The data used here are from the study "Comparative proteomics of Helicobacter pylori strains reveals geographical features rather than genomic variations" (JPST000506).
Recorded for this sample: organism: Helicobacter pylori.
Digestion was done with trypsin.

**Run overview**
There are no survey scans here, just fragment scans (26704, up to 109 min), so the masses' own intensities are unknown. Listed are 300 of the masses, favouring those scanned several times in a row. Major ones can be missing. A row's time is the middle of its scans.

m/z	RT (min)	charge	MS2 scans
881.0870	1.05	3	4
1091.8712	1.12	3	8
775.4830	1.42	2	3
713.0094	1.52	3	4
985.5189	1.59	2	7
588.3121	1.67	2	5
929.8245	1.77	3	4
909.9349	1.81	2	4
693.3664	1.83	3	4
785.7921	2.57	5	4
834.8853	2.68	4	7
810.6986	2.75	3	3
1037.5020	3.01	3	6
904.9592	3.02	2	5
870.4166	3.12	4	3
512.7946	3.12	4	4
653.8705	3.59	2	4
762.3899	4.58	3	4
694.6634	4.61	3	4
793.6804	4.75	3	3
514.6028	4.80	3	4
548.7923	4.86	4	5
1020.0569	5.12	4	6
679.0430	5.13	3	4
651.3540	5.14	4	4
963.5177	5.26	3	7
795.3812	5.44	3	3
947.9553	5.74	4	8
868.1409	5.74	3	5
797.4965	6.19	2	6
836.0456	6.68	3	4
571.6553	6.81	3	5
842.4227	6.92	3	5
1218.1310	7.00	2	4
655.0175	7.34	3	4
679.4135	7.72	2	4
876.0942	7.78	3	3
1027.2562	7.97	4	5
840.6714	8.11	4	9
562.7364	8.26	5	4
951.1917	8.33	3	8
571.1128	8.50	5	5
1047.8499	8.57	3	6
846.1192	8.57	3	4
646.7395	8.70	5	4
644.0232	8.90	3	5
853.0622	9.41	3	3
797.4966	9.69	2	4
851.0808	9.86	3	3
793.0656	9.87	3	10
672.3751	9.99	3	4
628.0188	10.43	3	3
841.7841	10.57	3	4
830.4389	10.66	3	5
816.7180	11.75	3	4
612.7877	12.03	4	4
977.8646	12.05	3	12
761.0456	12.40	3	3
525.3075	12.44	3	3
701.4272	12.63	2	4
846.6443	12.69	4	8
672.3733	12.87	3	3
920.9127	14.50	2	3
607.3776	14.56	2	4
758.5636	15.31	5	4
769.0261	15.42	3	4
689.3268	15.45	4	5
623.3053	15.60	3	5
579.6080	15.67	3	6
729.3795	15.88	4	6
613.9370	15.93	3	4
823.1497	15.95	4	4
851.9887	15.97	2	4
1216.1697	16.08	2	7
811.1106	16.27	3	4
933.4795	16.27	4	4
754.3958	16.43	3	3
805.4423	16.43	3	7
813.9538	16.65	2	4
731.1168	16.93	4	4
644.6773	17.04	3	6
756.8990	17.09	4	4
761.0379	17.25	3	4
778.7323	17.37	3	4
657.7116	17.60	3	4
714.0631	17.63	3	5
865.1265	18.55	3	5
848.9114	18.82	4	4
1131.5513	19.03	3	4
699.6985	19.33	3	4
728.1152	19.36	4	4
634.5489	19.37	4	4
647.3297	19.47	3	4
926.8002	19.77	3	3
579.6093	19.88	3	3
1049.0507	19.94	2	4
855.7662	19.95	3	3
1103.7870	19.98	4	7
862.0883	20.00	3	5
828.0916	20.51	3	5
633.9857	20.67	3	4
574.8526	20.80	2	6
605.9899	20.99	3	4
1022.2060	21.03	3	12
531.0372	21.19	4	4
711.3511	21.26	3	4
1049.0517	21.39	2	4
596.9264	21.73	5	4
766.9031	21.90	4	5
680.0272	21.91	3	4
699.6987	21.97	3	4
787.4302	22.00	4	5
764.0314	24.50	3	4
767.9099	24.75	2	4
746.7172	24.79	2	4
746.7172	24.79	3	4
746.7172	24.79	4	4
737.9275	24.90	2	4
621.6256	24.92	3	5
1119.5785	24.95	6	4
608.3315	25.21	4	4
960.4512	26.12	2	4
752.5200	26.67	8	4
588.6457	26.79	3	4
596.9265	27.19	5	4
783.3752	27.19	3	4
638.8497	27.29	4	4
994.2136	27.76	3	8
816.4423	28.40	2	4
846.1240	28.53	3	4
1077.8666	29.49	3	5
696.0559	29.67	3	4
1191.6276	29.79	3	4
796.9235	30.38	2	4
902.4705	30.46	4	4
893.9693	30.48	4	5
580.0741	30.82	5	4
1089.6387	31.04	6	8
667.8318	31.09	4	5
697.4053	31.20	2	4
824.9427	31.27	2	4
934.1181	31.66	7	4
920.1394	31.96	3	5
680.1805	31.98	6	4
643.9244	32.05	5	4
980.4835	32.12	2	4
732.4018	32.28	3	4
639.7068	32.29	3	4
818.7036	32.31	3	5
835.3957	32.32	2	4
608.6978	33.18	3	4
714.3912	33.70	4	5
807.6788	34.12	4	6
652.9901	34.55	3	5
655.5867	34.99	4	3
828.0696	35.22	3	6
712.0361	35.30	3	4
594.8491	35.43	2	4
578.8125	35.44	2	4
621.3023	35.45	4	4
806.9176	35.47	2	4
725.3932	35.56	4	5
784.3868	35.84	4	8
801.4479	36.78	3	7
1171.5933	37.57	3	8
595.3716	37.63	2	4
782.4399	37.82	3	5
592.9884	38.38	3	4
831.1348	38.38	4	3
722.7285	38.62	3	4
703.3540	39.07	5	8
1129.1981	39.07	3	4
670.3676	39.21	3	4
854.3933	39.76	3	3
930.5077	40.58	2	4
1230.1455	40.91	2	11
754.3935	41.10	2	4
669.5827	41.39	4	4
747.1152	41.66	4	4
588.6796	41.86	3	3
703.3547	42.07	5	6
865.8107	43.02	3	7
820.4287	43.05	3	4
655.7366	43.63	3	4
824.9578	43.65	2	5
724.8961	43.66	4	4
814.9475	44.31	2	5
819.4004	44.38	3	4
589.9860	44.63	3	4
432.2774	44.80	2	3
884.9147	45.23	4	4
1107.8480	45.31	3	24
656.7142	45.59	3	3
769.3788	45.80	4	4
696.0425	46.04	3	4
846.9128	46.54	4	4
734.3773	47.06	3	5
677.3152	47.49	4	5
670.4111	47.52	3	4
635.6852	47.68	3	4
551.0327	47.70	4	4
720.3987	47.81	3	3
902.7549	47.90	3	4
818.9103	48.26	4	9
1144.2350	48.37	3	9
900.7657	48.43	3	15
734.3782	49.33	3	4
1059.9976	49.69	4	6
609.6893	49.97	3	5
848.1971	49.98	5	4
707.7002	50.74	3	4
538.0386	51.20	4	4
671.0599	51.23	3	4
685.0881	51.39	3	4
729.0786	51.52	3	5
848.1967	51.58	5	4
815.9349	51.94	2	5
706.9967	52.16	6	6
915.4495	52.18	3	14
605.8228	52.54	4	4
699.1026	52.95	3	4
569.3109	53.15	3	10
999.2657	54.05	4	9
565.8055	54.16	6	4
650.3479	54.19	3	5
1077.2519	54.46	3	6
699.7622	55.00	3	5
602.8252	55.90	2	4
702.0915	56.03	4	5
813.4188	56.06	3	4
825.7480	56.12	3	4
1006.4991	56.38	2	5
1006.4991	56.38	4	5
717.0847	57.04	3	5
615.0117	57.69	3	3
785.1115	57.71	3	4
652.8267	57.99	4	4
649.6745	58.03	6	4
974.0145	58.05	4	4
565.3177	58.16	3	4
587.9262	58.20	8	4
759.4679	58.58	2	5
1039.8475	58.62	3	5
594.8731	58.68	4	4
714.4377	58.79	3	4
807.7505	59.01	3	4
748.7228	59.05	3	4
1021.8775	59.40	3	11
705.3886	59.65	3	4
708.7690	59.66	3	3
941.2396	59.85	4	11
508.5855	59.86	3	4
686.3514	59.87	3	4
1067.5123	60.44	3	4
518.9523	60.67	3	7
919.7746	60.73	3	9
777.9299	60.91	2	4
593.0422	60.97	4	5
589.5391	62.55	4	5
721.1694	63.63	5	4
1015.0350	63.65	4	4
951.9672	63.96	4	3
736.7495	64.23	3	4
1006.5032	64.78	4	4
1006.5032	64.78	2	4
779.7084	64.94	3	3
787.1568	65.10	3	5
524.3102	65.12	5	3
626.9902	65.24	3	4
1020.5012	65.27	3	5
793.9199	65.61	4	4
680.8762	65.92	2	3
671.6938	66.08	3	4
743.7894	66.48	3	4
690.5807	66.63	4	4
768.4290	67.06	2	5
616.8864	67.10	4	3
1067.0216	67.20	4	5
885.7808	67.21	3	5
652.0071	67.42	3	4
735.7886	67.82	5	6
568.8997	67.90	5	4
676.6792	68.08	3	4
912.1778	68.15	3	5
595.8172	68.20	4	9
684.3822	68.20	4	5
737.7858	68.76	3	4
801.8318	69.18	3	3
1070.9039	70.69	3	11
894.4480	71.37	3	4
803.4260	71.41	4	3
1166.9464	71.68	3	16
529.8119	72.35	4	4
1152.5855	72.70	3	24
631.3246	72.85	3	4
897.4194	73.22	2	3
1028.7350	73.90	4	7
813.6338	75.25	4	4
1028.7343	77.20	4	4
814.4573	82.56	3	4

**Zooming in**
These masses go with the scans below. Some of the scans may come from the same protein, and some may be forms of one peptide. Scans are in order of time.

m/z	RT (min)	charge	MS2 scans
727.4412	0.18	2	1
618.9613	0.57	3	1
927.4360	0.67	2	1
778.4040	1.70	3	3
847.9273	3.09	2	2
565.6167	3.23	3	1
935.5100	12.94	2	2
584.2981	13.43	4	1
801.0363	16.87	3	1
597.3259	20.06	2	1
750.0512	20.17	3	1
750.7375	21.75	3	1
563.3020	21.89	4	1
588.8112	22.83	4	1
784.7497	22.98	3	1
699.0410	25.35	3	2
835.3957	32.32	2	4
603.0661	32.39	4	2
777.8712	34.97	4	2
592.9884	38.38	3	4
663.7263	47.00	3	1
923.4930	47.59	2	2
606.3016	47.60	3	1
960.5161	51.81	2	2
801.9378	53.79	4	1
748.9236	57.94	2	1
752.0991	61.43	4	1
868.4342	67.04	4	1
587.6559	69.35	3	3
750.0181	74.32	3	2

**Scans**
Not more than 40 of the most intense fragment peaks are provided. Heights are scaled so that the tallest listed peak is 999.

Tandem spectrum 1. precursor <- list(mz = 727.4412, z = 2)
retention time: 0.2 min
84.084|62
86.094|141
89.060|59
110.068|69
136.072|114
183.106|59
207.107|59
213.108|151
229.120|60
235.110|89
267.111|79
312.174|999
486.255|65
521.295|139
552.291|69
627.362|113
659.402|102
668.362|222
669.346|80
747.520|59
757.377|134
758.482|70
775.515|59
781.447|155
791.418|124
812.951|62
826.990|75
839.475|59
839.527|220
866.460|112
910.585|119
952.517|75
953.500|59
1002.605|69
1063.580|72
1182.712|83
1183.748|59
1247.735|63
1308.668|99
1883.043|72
Ranking: unassigned

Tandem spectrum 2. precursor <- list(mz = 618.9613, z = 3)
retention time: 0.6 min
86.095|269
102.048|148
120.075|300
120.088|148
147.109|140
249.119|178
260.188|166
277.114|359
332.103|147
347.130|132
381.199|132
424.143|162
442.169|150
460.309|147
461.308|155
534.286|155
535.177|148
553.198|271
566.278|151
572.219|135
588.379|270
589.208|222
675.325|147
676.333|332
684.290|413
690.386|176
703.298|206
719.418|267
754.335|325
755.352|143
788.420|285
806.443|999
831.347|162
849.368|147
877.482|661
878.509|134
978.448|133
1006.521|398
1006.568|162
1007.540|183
Ranking:
  EGAN(deam)SEIFEASMQSLLK (80%)
  something else (20%)
Protein: Acid--amine ligase YgiC (ygiC, A0AAD1G4H9), if the peptide is right
Assignments:
86.095  immonium L/I
460.309  y4
588.379  y5
589.208  b6
684.290  b7-18
719.418  y6
788.420  y7-18
806.443  y7
831.347  b8-18
849.368  b8
877.482  y8
1006.521  y9

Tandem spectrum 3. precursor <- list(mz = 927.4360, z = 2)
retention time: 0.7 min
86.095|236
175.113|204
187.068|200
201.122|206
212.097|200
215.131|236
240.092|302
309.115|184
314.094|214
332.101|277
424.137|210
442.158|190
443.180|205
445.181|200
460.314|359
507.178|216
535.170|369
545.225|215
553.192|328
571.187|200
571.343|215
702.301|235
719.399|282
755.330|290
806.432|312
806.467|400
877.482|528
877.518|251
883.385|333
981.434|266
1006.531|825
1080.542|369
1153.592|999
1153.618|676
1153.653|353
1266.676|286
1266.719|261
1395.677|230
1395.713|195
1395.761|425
Ranking:
  EGANSEIFEASMQSLLK (90%)
Protein: Acid--amine ligase YgiC (ygiC, A0AAD1G4H9)
Assignments:
86.095  immonium L/I
187.068  b2
442.158  b5-17
460.314  y4
571.343  y5-17
719.399  y6
806.432  y7
877.482  y8
1006.531  y9
1153.592  y10
1266.676  y11
1395.713  y12

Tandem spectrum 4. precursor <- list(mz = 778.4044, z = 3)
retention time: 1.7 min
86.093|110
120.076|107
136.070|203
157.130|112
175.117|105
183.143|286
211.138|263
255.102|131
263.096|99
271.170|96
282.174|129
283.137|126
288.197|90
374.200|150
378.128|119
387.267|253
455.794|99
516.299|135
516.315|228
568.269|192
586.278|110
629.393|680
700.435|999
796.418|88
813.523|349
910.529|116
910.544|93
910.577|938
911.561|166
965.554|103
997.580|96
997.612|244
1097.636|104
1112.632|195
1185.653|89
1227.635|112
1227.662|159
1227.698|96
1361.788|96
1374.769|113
Ranking:
  ALNGTEPIYFDDSPLALEVIR (99%)
Protein: Threonine--tRNA ligase (thrS, P56071)
Assignments:
175.117  y1
378.128  internal FDD
387.267  y3
455.794  y8^2
516.315  y4
568.269  b6-18
586.278  b6
629.393  y5
700.435  y6
796.418  b8
813.523  y7
910.577  y8
997.612  y9
1112.632  y10
1227.662  y11

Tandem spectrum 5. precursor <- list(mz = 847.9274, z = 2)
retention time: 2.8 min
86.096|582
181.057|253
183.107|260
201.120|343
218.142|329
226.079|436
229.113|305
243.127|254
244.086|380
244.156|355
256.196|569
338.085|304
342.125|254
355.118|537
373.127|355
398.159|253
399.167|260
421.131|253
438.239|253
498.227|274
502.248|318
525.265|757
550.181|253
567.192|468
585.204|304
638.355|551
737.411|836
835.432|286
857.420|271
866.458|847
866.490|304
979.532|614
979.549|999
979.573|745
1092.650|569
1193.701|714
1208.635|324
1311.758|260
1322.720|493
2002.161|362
Ranking:
  ENEETIIEVLSGYAK (99%)
Protein: a variant or close relative of Arginine--tRNA ligase (argS, P56128)
Assignments:
86.096  immonium L/I
201.120  y2-17
226.079  b2-18
355.118  b3-18
438.239  y4
525.265  y5
585.204  b5-18
638.355  y6
737.411  y7
866.458  y8
979.549  y9
1092.650  y10
1193.701  y11
1322.720  y12

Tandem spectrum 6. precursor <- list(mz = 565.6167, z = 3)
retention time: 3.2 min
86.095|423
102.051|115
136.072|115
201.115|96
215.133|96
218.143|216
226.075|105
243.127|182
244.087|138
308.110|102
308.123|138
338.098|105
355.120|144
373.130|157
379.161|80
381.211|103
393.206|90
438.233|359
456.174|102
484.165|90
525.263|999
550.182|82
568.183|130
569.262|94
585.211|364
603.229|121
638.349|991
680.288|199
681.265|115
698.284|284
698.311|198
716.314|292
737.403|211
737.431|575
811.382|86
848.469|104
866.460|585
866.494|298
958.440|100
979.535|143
The same neutral mass as scan 5, at another charge and at about the same time. The peaks in common include that scan's y4, y5, y6, y8 and y9.
Ranking:
  ENEETIIEVLSGYAK (99%)
Protein: a variant or close relative of Arginine--tRNA ligase (argS, P56128)
Assignments:
86.095  immonium L/I
308.123  internal SGY
355.120  b3-18
373.130  b3
379.161  internal SGYA
381.211  y3
438.233  y4
484.165  b4-18
525.263  y5
585.211  b5-18
603.229  b5
638.349  y6
698.311  b6-18
716.314  b6
737.431  y7
811.382  b7-18
866.460  y8
958.440  b8
979.535  y9

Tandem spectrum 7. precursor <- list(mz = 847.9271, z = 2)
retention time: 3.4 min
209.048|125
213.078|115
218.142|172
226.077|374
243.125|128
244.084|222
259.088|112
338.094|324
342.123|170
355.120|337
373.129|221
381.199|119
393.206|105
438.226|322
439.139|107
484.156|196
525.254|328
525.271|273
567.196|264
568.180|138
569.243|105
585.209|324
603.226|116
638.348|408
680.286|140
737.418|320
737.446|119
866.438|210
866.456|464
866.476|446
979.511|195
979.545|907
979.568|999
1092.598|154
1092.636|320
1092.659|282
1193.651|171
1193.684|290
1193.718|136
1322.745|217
The same precursor as scan 5. Recurring here: scan 5's y5, y6, y7, y8, y9, y10, y11 and y12.
Ranking:
  ENEETIIEVLSGYAK (99%)
Protein: a variant or close relative of Arginine--tRNA ligase (argS, P56128)
Assignments:
355.120  b3-18
373.129  b3
438.226  y4
525.271  y5
585.209  b5-18
603.226  b5
638.348  y6
737.418  y7
866.456  y8
979.545  y9
1092.636  y10
1193.684  y11
1322.745  y12

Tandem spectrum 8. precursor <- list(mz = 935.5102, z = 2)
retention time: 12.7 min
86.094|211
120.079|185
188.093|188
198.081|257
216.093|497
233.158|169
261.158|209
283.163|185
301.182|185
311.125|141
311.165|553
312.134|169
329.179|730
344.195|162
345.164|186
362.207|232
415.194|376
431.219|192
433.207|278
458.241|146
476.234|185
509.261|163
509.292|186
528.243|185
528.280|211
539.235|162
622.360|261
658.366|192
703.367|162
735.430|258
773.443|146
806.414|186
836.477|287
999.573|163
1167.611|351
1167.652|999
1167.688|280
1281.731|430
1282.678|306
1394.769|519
Ranking:
  NTIFLNPAYTILFQSK (90%)
Protein: Acid--amine ligase YgiC (ygiC, A0AAD1G4H9)
Assignments:
86.094  immonium L/I
120.079  immonium F
261.158  internal IF
301.182  a3
311.165  b3-18
329.179  b3
344.195  y3-18
362.207  y3
433.207  internal PAYT
458.241  b4-18
622.360  y5
703.367  b6
735.430  y6
836.477  y7
1167.652  y10
1394.769  y12

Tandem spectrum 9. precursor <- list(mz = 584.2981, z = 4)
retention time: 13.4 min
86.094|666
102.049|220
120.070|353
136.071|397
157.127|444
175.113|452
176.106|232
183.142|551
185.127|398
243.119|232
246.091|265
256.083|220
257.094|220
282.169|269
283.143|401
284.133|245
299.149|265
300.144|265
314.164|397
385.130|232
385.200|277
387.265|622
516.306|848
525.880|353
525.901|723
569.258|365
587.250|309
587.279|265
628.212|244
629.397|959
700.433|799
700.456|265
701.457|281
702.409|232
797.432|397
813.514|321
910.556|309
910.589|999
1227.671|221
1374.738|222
Compared with scan 4, the neutral mass is about 0.97 Da heavier. Shared peaks include that scan's y3, y4, y5, y6, y7, y8 and y11.
Ranking:
  ALN(deam)GTEPIYFDDSPLALEVIR (90%)
Protein: Threonine--tRNA ligase (thrS, P56071)
Assignments:
86.094  immonium L/I
185.127  b2
387.265  y3
516.306  y4
569.258  b6-18
587.279  b6
629.397  y5
700.433  y6
813.514  y7
910.556  y8
1227.671  y11
1374.738  y12

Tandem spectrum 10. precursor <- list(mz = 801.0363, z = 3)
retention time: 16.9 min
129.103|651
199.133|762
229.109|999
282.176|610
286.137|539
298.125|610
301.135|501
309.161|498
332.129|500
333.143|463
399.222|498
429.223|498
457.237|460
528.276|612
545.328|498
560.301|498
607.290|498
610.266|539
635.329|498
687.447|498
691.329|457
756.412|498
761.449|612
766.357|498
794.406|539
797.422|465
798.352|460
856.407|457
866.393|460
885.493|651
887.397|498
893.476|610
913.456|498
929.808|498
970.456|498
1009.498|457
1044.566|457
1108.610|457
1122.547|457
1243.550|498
Ranking: unidentified

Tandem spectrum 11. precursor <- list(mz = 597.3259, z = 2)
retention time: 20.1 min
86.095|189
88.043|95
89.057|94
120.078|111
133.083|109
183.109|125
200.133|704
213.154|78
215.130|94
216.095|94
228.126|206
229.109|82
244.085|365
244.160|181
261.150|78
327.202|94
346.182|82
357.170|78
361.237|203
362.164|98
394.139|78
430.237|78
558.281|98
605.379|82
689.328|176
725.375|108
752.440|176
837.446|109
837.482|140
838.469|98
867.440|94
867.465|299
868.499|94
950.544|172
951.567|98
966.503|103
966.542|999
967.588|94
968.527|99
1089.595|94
Ranking:
  NIVDFMLTLK (90%)
Protein: site-specific DNA-methyltransferase (adenine-specific) (BB406_06465, A0AAE5U879)
Assignments:
86.095  immonium L/I
327.202  b3
346.182  internal MLT
605.379  y5
752.440  y6
867.465  y7
966.542  y8

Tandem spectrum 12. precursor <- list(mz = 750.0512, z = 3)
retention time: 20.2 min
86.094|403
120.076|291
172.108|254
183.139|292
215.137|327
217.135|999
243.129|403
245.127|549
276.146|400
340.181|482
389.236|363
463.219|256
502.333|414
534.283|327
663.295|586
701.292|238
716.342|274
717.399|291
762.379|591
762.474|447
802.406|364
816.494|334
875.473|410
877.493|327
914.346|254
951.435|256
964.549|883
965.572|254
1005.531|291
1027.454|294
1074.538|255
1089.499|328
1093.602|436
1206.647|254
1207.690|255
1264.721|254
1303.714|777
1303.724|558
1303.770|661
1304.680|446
Ranking:
  MLEIDNQTPLESDFLLLEK (99%)
Protein: Endoribonuclease YbeY (ybeY, O25775)
Assignments:
86.094  immonium L/I
217.135  a2
245.127  b2
389.236  y3
463.219  internal SDFL
502.333  y4
716.342  b6
762.474  y6
877.493  y7
964.549  y8
1206.647  y10
1303.714  y11

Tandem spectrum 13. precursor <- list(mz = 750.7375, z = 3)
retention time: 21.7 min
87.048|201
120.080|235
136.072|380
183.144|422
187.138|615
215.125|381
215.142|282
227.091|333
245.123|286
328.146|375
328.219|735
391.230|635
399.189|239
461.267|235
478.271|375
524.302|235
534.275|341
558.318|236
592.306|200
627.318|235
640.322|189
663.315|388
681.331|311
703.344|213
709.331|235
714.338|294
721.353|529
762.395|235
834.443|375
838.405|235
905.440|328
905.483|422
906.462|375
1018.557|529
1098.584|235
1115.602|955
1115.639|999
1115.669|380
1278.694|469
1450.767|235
Ranking:
  TLIVFPETAYPIALENSPFK (99%)
Protein: Apolipoprotein N-acyltransferase (DD751_01405, A0A496HAC1)
Assignments:
120.080  immonium F
215.142  b2
328.219  b3
391.230  y3
399.189  internal PETA
478.271  y4
558.318  y10^2
592.306  y5
703.344  y6-18
721.353  y6
834.443  y7
905.483  y8
1018.557  y9
1098.584  y10-17
1115.602  y10
1278.694  y11
1450.767  y13

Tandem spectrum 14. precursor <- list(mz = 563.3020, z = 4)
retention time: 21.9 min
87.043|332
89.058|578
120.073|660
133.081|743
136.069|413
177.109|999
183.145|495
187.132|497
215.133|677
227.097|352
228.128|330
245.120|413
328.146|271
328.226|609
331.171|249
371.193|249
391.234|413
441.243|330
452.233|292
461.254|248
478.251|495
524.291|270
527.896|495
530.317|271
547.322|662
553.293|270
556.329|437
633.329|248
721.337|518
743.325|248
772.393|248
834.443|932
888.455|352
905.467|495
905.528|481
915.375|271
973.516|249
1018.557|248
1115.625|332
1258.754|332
Same neutral mass as scan 13, at another charge and at about the same time. Recurring here: scan 13's b3, y3, y6, y7, y8, y9 and y10.
Ranking:
  TLIVFPETAYPIALENSPFK (90%)
Protein: Apolipoprotein N-acyltransferase (DD751_01405, A0A496HAC1)
Assignments:
328.226  b3
391.234  y3
721.337  y6
834.443  y7
888.455  y8-17
905.467  y8
1018.557  y9
1115.625  y10

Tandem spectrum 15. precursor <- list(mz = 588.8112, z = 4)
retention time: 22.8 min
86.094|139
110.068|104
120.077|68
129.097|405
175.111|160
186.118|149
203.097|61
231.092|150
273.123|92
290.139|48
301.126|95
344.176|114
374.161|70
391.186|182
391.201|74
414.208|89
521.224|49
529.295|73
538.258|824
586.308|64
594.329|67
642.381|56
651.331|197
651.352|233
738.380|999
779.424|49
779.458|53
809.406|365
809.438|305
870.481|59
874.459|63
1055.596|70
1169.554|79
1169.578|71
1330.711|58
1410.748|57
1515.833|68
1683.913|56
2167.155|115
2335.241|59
Ranking:
  GKTELIHYIKSC(cam)LASLFTDR (99%)
Protein: Phosphoenolpyruvate synthase (ppsA, Q9ZMV4)
Assignments:
86.094  immonium L/I
273.123  y2-17
374.161  y3-17
391.201  y3
529.295  b5
538.258  y4
642.381  b6
651.352  y5
738.380  y6
809.406  y7
1055.596  b9
1169.554  y10
1410.748  y12
1683.913  b15-18
2167.155  y18

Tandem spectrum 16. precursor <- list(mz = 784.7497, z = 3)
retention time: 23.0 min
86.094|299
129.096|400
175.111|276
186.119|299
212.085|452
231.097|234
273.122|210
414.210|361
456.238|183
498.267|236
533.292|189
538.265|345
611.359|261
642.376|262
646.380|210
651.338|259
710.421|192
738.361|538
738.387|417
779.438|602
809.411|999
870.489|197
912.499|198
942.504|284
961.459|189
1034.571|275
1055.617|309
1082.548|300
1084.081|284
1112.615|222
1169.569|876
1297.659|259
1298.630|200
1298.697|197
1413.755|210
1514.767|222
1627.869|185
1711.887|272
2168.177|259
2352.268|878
The same neutral mass as scan 15, at another charge and at about the same time. The peaks in common include scan 15's b6, y4, y5, y6, y7 and y10.
Ranking:
  GKTELIHYIKSC(cam)LASLFTDR (99%)
Protein: Phosphoenolpyruvate synthase (ppsA, Q9ZMV4)
Assignments:
86.094  immonium L/I
231.097  internal TE
273.122  y2-17
538.265  y4
642.376  b6
651.338  y5
738.387  y6
779.438  b7
809.411  y7
942.504  b8
1082.548  y9
1084.081  y18^2
1169.569  y10
1297.659  y11

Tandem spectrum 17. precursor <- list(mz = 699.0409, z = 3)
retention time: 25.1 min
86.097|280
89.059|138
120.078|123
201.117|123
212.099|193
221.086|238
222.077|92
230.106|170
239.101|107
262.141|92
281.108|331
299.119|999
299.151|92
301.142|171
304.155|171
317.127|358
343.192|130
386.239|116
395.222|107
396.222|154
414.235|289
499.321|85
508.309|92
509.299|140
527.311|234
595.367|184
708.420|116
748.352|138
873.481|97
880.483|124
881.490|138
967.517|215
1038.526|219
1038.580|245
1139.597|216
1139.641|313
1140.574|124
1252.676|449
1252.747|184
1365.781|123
Ranking: not identified

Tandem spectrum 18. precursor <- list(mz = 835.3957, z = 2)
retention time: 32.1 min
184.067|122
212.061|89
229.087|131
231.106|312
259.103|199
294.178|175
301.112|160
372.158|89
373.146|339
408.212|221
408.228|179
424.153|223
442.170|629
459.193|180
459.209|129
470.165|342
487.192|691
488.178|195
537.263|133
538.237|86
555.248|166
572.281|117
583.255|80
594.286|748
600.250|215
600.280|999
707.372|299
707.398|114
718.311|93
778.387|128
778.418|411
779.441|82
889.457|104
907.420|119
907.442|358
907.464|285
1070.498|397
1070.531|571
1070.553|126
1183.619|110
Ranking:
  (pyro)-QFNNLYEALGENFK (99%)
Protein: Acid--amine ligase YgiC (ygiC, A0AAD1G4H9)
Assignments:
259.103  b2
294.178  y2
301.112  internal GEN
373.146  b3
408.228  y3
470.165  b4-17
487.192  b4
537.263  y4
572.281  a5
583.255  b5-17
594.286  y5
600.280  b5
707.372  y6
778.418  y7
889.457  y8-18
907.442  y8
1070.531  y9
1183.619  y10

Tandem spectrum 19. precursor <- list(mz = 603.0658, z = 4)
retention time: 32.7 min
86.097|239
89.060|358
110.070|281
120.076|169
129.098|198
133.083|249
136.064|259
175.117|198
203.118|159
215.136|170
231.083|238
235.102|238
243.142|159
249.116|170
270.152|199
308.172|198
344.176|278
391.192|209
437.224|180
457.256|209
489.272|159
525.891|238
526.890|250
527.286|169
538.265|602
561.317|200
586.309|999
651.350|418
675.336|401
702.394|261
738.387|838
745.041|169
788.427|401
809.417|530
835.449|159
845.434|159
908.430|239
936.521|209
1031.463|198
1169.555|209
Ranking:
  GK(cam)TELIHYIKSC(cam)LASLFTDR (10%)
  (cam)-GKTELIHYIKSC(cam)LASLFTDR (10%)
  GKTELIH(cam)YIKSC(cam)LASLFTDR (10%)
  something else (70%)
Localization is not certain.
Protein: Phosphoenolpyruvate synthase (ppsA, Q9ZMV4), if the peptide is right
Assignments (top candidate):
86.097  immonium L/I
110.070  immonium H
175.117  y1
243.142  b2
391.192  y3
538.265  y4
586.309  b5
651.350  y5
738.387  y6
809.417  y7
936.521  b16^2
1169.555  y10

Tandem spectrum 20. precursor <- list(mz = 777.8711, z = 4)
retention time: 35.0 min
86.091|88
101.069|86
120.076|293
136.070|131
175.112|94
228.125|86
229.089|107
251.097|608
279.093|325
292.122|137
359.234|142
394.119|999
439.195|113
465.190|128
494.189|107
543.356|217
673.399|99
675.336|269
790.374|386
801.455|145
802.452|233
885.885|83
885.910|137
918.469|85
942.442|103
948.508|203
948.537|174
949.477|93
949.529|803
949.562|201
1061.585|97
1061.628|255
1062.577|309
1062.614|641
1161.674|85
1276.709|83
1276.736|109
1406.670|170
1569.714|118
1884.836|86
Ranking:
  GAAFYQVINNFINSYGQDTSKN(deam)GGGNATAK (60%)
  something else (40%)
Protein: Heme transporter BhuA (bhuA_1, A0AAD1DAA1), if the peptide is right
Assignments:
101.069  a2
675.336  y8
790.374  y9
885.910  y18^2
918.469  y10
942.442  y19^2
1406.670  y15
1569.714  y16

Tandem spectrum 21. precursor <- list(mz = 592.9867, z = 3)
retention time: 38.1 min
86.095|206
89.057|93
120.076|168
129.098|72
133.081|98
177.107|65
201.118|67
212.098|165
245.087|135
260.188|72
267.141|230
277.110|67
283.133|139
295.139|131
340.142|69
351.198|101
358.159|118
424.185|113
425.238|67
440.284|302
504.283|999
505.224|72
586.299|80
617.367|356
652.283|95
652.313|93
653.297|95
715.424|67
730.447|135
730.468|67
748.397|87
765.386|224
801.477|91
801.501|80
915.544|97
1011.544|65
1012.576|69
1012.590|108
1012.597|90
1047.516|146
Ranking:
  FFELDIPNALIPM(ox)IK (99%)
Protein: Acid--amine ligase YgiC (ygiC, A0AAD1G4H9)
Assignments:
86.095  immonium L/I
295.139  b2
358.159  internal ELD
424.185  b3
440.284  y4-64
504.283  y4
617.367  y5
730.447  y6
765.386  b6
801.501  y7
915.544  y8
1012.590  y9
1047.516  b9

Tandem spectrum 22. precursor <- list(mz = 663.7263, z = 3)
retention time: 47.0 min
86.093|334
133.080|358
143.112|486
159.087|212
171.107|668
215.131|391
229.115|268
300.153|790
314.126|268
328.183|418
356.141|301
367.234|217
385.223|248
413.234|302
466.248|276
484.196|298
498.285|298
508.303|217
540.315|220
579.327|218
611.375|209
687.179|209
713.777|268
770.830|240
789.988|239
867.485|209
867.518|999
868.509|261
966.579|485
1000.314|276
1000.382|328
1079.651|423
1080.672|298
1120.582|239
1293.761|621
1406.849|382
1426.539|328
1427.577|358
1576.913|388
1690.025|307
Ranking:
  AVELGLIDVLVGTHAILGAK (90%)
Protein: a variant or close relative of Transcription-repair-coupling factor (mfd, O26066)
Assignments:
300.153  b3
413.234  b4
867.518  y9
966.579  y10
1079.651  y11
1293.761  y13
1406.849  y14
1576.913  y16
1690.025  y17

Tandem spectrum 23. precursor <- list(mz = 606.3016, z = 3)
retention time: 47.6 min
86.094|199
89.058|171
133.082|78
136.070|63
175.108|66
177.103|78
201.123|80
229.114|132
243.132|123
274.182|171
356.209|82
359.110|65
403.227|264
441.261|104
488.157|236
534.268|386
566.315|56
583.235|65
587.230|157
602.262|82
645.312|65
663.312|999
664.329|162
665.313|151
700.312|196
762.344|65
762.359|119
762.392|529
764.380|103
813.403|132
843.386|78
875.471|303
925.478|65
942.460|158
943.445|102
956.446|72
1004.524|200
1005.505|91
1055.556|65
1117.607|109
Ranking:
  VDDQELLELVEMEVR (99%)
Protein: Elongation factor Tu (tuf, P56003)
Assignments:
86.094  immonium L/I
403.227  y3
534.268  y4
587.230  b5
645.312  y5-18
663.312  y5
700.312  b6
762.392  y6
813.403  b7
875.471  y7
1004.524  y8
1117.607  y9

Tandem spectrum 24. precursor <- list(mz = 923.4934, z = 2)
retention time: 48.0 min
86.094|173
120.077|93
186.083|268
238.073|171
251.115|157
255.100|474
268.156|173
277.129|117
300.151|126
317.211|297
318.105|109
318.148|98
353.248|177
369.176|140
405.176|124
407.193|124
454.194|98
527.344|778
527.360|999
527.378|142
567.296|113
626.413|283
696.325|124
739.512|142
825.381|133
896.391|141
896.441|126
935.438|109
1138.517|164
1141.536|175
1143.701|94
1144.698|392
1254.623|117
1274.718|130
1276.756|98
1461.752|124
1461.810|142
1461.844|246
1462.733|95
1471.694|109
Ranking:
  NASIGEMFQELVPIGIK (90%)
Protein: Phosphoenolpyruvate synthase (ppsA, Q9ZMV4)
Assignments:
86.094  immonium L/I
369.176  b4-17
405.176  internal FQE
527.360  y5
626.413  y6
739.512  y7
1274.718  y11

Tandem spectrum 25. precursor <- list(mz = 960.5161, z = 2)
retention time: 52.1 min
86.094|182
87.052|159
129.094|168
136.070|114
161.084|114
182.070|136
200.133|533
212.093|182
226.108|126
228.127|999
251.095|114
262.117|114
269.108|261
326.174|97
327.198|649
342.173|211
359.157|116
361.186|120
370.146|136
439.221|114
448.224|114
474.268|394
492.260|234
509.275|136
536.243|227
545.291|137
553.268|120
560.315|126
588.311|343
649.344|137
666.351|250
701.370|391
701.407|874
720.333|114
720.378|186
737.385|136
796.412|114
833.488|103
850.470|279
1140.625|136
Ranking: no confident match

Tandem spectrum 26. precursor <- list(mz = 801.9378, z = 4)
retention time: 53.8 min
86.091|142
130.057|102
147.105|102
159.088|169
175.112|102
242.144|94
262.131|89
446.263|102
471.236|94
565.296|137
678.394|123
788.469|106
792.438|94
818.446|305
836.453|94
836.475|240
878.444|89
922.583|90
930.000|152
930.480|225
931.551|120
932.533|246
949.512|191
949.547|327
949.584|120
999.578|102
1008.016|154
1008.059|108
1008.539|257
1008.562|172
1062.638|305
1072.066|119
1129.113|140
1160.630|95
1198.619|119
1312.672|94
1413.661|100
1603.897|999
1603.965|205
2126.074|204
Ranking:
  LGSGLHLGTLLQGVFVRPNEWLNEQWIK (60%)
  something else (40%)
Protein: M23 family metallopeptidase (HG562_02210, A0AAE7P6E0), if the peptide is right
Assignments:
678.394  b7
818.446  b9-18
836.453  b9
930.000  y14^2
931.551  b10-18
949.547  b10
1008.016  y16^2
1062.638  b11
1072.066  y17^2
1129.113  b21-18^2
2126.074  y17-17

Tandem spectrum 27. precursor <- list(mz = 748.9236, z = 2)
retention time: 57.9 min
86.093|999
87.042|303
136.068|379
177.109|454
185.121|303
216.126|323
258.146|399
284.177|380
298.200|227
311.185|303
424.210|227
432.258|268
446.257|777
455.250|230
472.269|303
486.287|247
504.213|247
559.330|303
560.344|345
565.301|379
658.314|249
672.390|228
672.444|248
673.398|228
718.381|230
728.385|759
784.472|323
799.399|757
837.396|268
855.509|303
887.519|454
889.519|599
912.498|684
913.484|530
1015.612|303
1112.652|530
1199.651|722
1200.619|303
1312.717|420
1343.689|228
Ranking:
  ALLSSLIAYLNYR (99%)
Protein: Anaphase-promoting protein (HG562_07345, A0AAE7PGK8)
Assignments:
86.093  immonium L/I
472.269  b5
565.301  y4
728.385  y5
799.399  y6
912.498  y7
1199.651  y10
1312.717  y11

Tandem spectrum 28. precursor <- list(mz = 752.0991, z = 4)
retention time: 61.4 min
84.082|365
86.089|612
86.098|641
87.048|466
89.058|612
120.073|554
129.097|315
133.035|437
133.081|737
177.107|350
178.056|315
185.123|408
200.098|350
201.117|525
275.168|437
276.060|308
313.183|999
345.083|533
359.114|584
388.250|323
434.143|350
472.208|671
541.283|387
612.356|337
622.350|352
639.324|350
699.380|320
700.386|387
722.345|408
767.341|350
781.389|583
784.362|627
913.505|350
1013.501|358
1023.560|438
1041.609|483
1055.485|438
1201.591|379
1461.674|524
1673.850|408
Ranking:
  IAQIDNEIDC(cam)C(cam)IVEMC(cam)QTLSHSLQK (90%)
Protein: a variant or close relative of Endonuclease MutS2 (mutS2, O25338)
Assignments:
86.098  immonium L/I
275.168  y2
313.183  b3
388.250  y3
612.356  y5
699.380  y6
722.345  y12-18^2
767.341  b7-17
784.362  y19^3
913.505  y8
1023.560  y9-18
1201.591  y10
1461.674  y12
1673.850  y14

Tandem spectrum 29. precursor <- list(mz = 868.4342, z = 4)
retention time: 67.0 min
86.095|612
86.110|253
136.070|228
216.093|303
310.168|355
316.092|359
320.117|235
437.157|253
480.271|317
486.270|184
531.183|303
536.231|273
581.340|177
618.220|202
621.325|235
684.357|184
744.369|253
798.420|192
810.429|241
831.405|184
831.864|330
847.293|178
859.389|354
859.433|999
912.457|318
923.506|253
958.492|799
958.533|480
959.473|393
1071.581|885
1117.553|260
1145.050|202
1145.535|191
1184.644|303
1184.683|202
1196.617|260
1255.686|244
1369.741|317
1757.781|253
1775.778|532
Ranking: unknown

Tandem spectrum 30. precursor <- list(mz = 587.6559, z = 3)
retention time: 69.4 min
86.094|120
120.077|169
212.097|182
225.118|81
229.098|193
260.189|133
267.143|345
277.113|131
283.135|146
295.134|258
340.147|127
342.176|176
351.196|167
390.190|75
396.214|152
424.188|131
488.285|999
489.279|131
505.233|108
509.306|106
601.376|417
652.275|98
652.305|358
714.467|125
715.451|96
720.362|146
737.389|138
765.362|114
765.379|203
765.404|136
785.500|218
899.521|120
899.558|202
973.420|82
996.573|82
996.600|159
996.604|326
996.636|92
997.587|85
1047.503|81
Compared with scan 21, this peptide measures about 15.99 Da lighter. Recurring here: that scan's b3, b6 and b9. Moved by the same mass: scan 21's y4 to 488.285, y5 to 601.376, y6 to 714.467, y7 to 785.500, y9 to 996.600.
Ranking:
  FFELDIPNALIPMIK (99%)
Protein: Acid--amine ligase YgiC (ygiC, A0AAD1G4H9)
Assignments:
86.094  immonium L/I
424.188  b3
488.285  y4
505.233  internal FELD
509.306  internal PNALI
601.376  y5
652.305  b5
714.467  y6
737.389  a6
765.379  b6
785.500  y7
899.521  y8
996.600  y9
1047.503  b9

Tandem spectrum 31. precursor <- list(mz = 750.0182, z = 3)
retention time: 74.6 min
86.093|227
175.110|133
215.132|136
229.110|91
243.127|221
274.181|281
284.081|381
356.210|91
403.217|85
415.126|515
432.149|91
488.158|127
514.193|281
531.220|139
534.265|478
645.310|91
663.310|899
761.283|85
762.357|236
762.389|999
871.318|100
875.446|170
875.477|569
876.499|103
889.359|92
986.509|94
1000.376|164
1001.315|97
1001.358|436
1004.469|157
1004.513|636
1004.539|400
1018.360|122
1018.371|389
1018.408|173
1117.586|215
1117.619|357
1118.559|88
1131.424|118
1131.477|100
Ranking:
  QD(cam)MVDDQELLELVEMEVR (35%)
  (cam)-QDMVDDQELLELVEMEVR (20%)
  QDM(cam)VDDQELLELVEMEVR (20%)
  something else (25%)
Localization is not certain.
Protein: Elongation factor Tu (tuf, P56003), if the peptide is right
Assignments (top candidate):
86.093  immonium L/I
415.126  b3-17
432.149  b3
488.158  internal DDQE
514.193  b4-17
531.220  b4
534.265  y4
645.310  y5-18
663.310  y5
761.283  b6
762.389  y6
871.318  b7-18
875.477  y7
986.509  y8-18
1000.376  b8-18
1001.358  b8-17
1004.513  y8
1018.371  b8
1117.586  y9
1131.477  b9

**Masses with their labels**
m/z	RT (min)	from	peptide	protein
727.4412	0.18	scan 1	unlabelled	-
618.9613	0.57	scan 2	EGAN(deam)SEIFEASMQSLLK (uncertain)	ygiC, if the peptide is right
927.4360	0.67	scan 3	EGANSEIFEASMQSLLK	ygiC
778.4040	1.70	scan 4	ALNGTEPIYFDDSPLALEVIR	thrS
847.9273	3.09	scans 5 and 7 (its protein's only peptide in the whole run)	ENEETIIEVLSGYAK	a variant or close relative of argS (rests on one peptide)
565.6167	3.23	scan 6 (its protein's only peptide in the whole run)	ENEETIIEVLSGYAK	a variant or close relative of argS (rests on one peptide)
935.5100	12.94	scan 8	NTIFLNPAYTILFQSK	ygiC
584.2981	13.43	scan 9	ALN(deam)GTEPIYFDDSPLALEVIR	thrS
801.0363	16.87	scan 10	unlabelled	-
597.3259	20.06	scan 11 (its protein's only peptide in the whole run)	NIVDFMLTLK	site-specific DNA-methyltransferase (adenine-specific) (A0AAE5U879) (rests on one peptide)
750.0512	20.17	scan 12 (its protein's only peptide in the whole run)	MLEIDNQTPLESDFLLLEK	ybeY (rests on one peptide)
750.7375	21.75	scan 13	TLIVFPETAYPIALENSPFK	Apolipoprotein N-acyltransferase (A0A496HAC1)
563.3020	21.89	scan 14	TLIVFPETAYPIALENSPFK	Apolipoprotein N-acyltransferase (A0A496HAC1)
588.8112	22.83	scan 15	GKTELIHYIKSC(cam)LASLFTDR	ppsA
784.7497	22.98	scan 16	GKTELIHYIKSC(cam)LASLFTDR	ppsA
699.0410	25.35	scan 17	unlabelled	-
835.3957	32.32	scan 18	(pyro)-QFNNLYEALGENFK	ygiC
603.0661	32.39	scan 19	GK(cam)TELIHYIKSC(cam)LASLFTDR (only a guess)	ppsA, if the peptide is right
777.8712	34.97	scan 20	GAAFYQVINNFINSYGQDTSKN(deam)GGGNATAK (uncertain)	Heme transporter BhuA (A0AAD1DAA1), if the peptide is right
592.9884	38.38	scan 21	FFELDIPNALIPM(ox)IK	ygiC
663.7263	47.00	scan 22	AVELGLIDVLVGTHAILGAK	a variant or close relative of mfd
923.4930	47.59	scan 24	NASIGEMFQELVPIGIK	ppsA
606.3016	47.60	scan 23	VDDQELLELVEMEVR	tuf
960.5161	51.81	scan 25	unlabelled	-
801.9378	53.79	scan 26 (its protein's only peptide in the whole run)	LGSGLHLGTLLQGVFVRPNEWLNEQWIK (uncertain)	M23 family metallopeptidase (A0AAE7P6E0), if the peptide is right (rests on one peptide)
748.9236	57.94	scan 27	ALLSSLIAYLNYR	Anaphase-promoting protein (A0AAE7PGK8)
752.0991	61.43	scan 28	IAQIDNEIDC(cam)C(cam)IVEMC(cam)QTLSHSLQK	a variant or close relative of mutS2
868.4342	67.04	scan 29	unlabelled	-
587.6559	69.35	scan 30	FFELDIPNALIPMIK	ygiC
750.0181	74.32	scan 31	QD(cam)MVDDQELLELVEMEVR (only a guess)	tuf, if the peptide is right

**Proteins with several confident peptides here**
- Scans 3, 8, 18, 21 and 30: 4 peptides of Acid--amine ligase YgiC (ygiC, A0AAD1G4H9). These scans cover residues 70-84, 144-157, 261-276 and 314-330 of its 390 residues. Scan 2 may belong here too.
- Scans 15, 16 and 24: 2 peptides of Phosphoenolpyruvate synthase (ppsA, Q9ZMV4). These scans cover residues 22-38 and 148-167 of its 812 residues. Scan 19 may belong here too.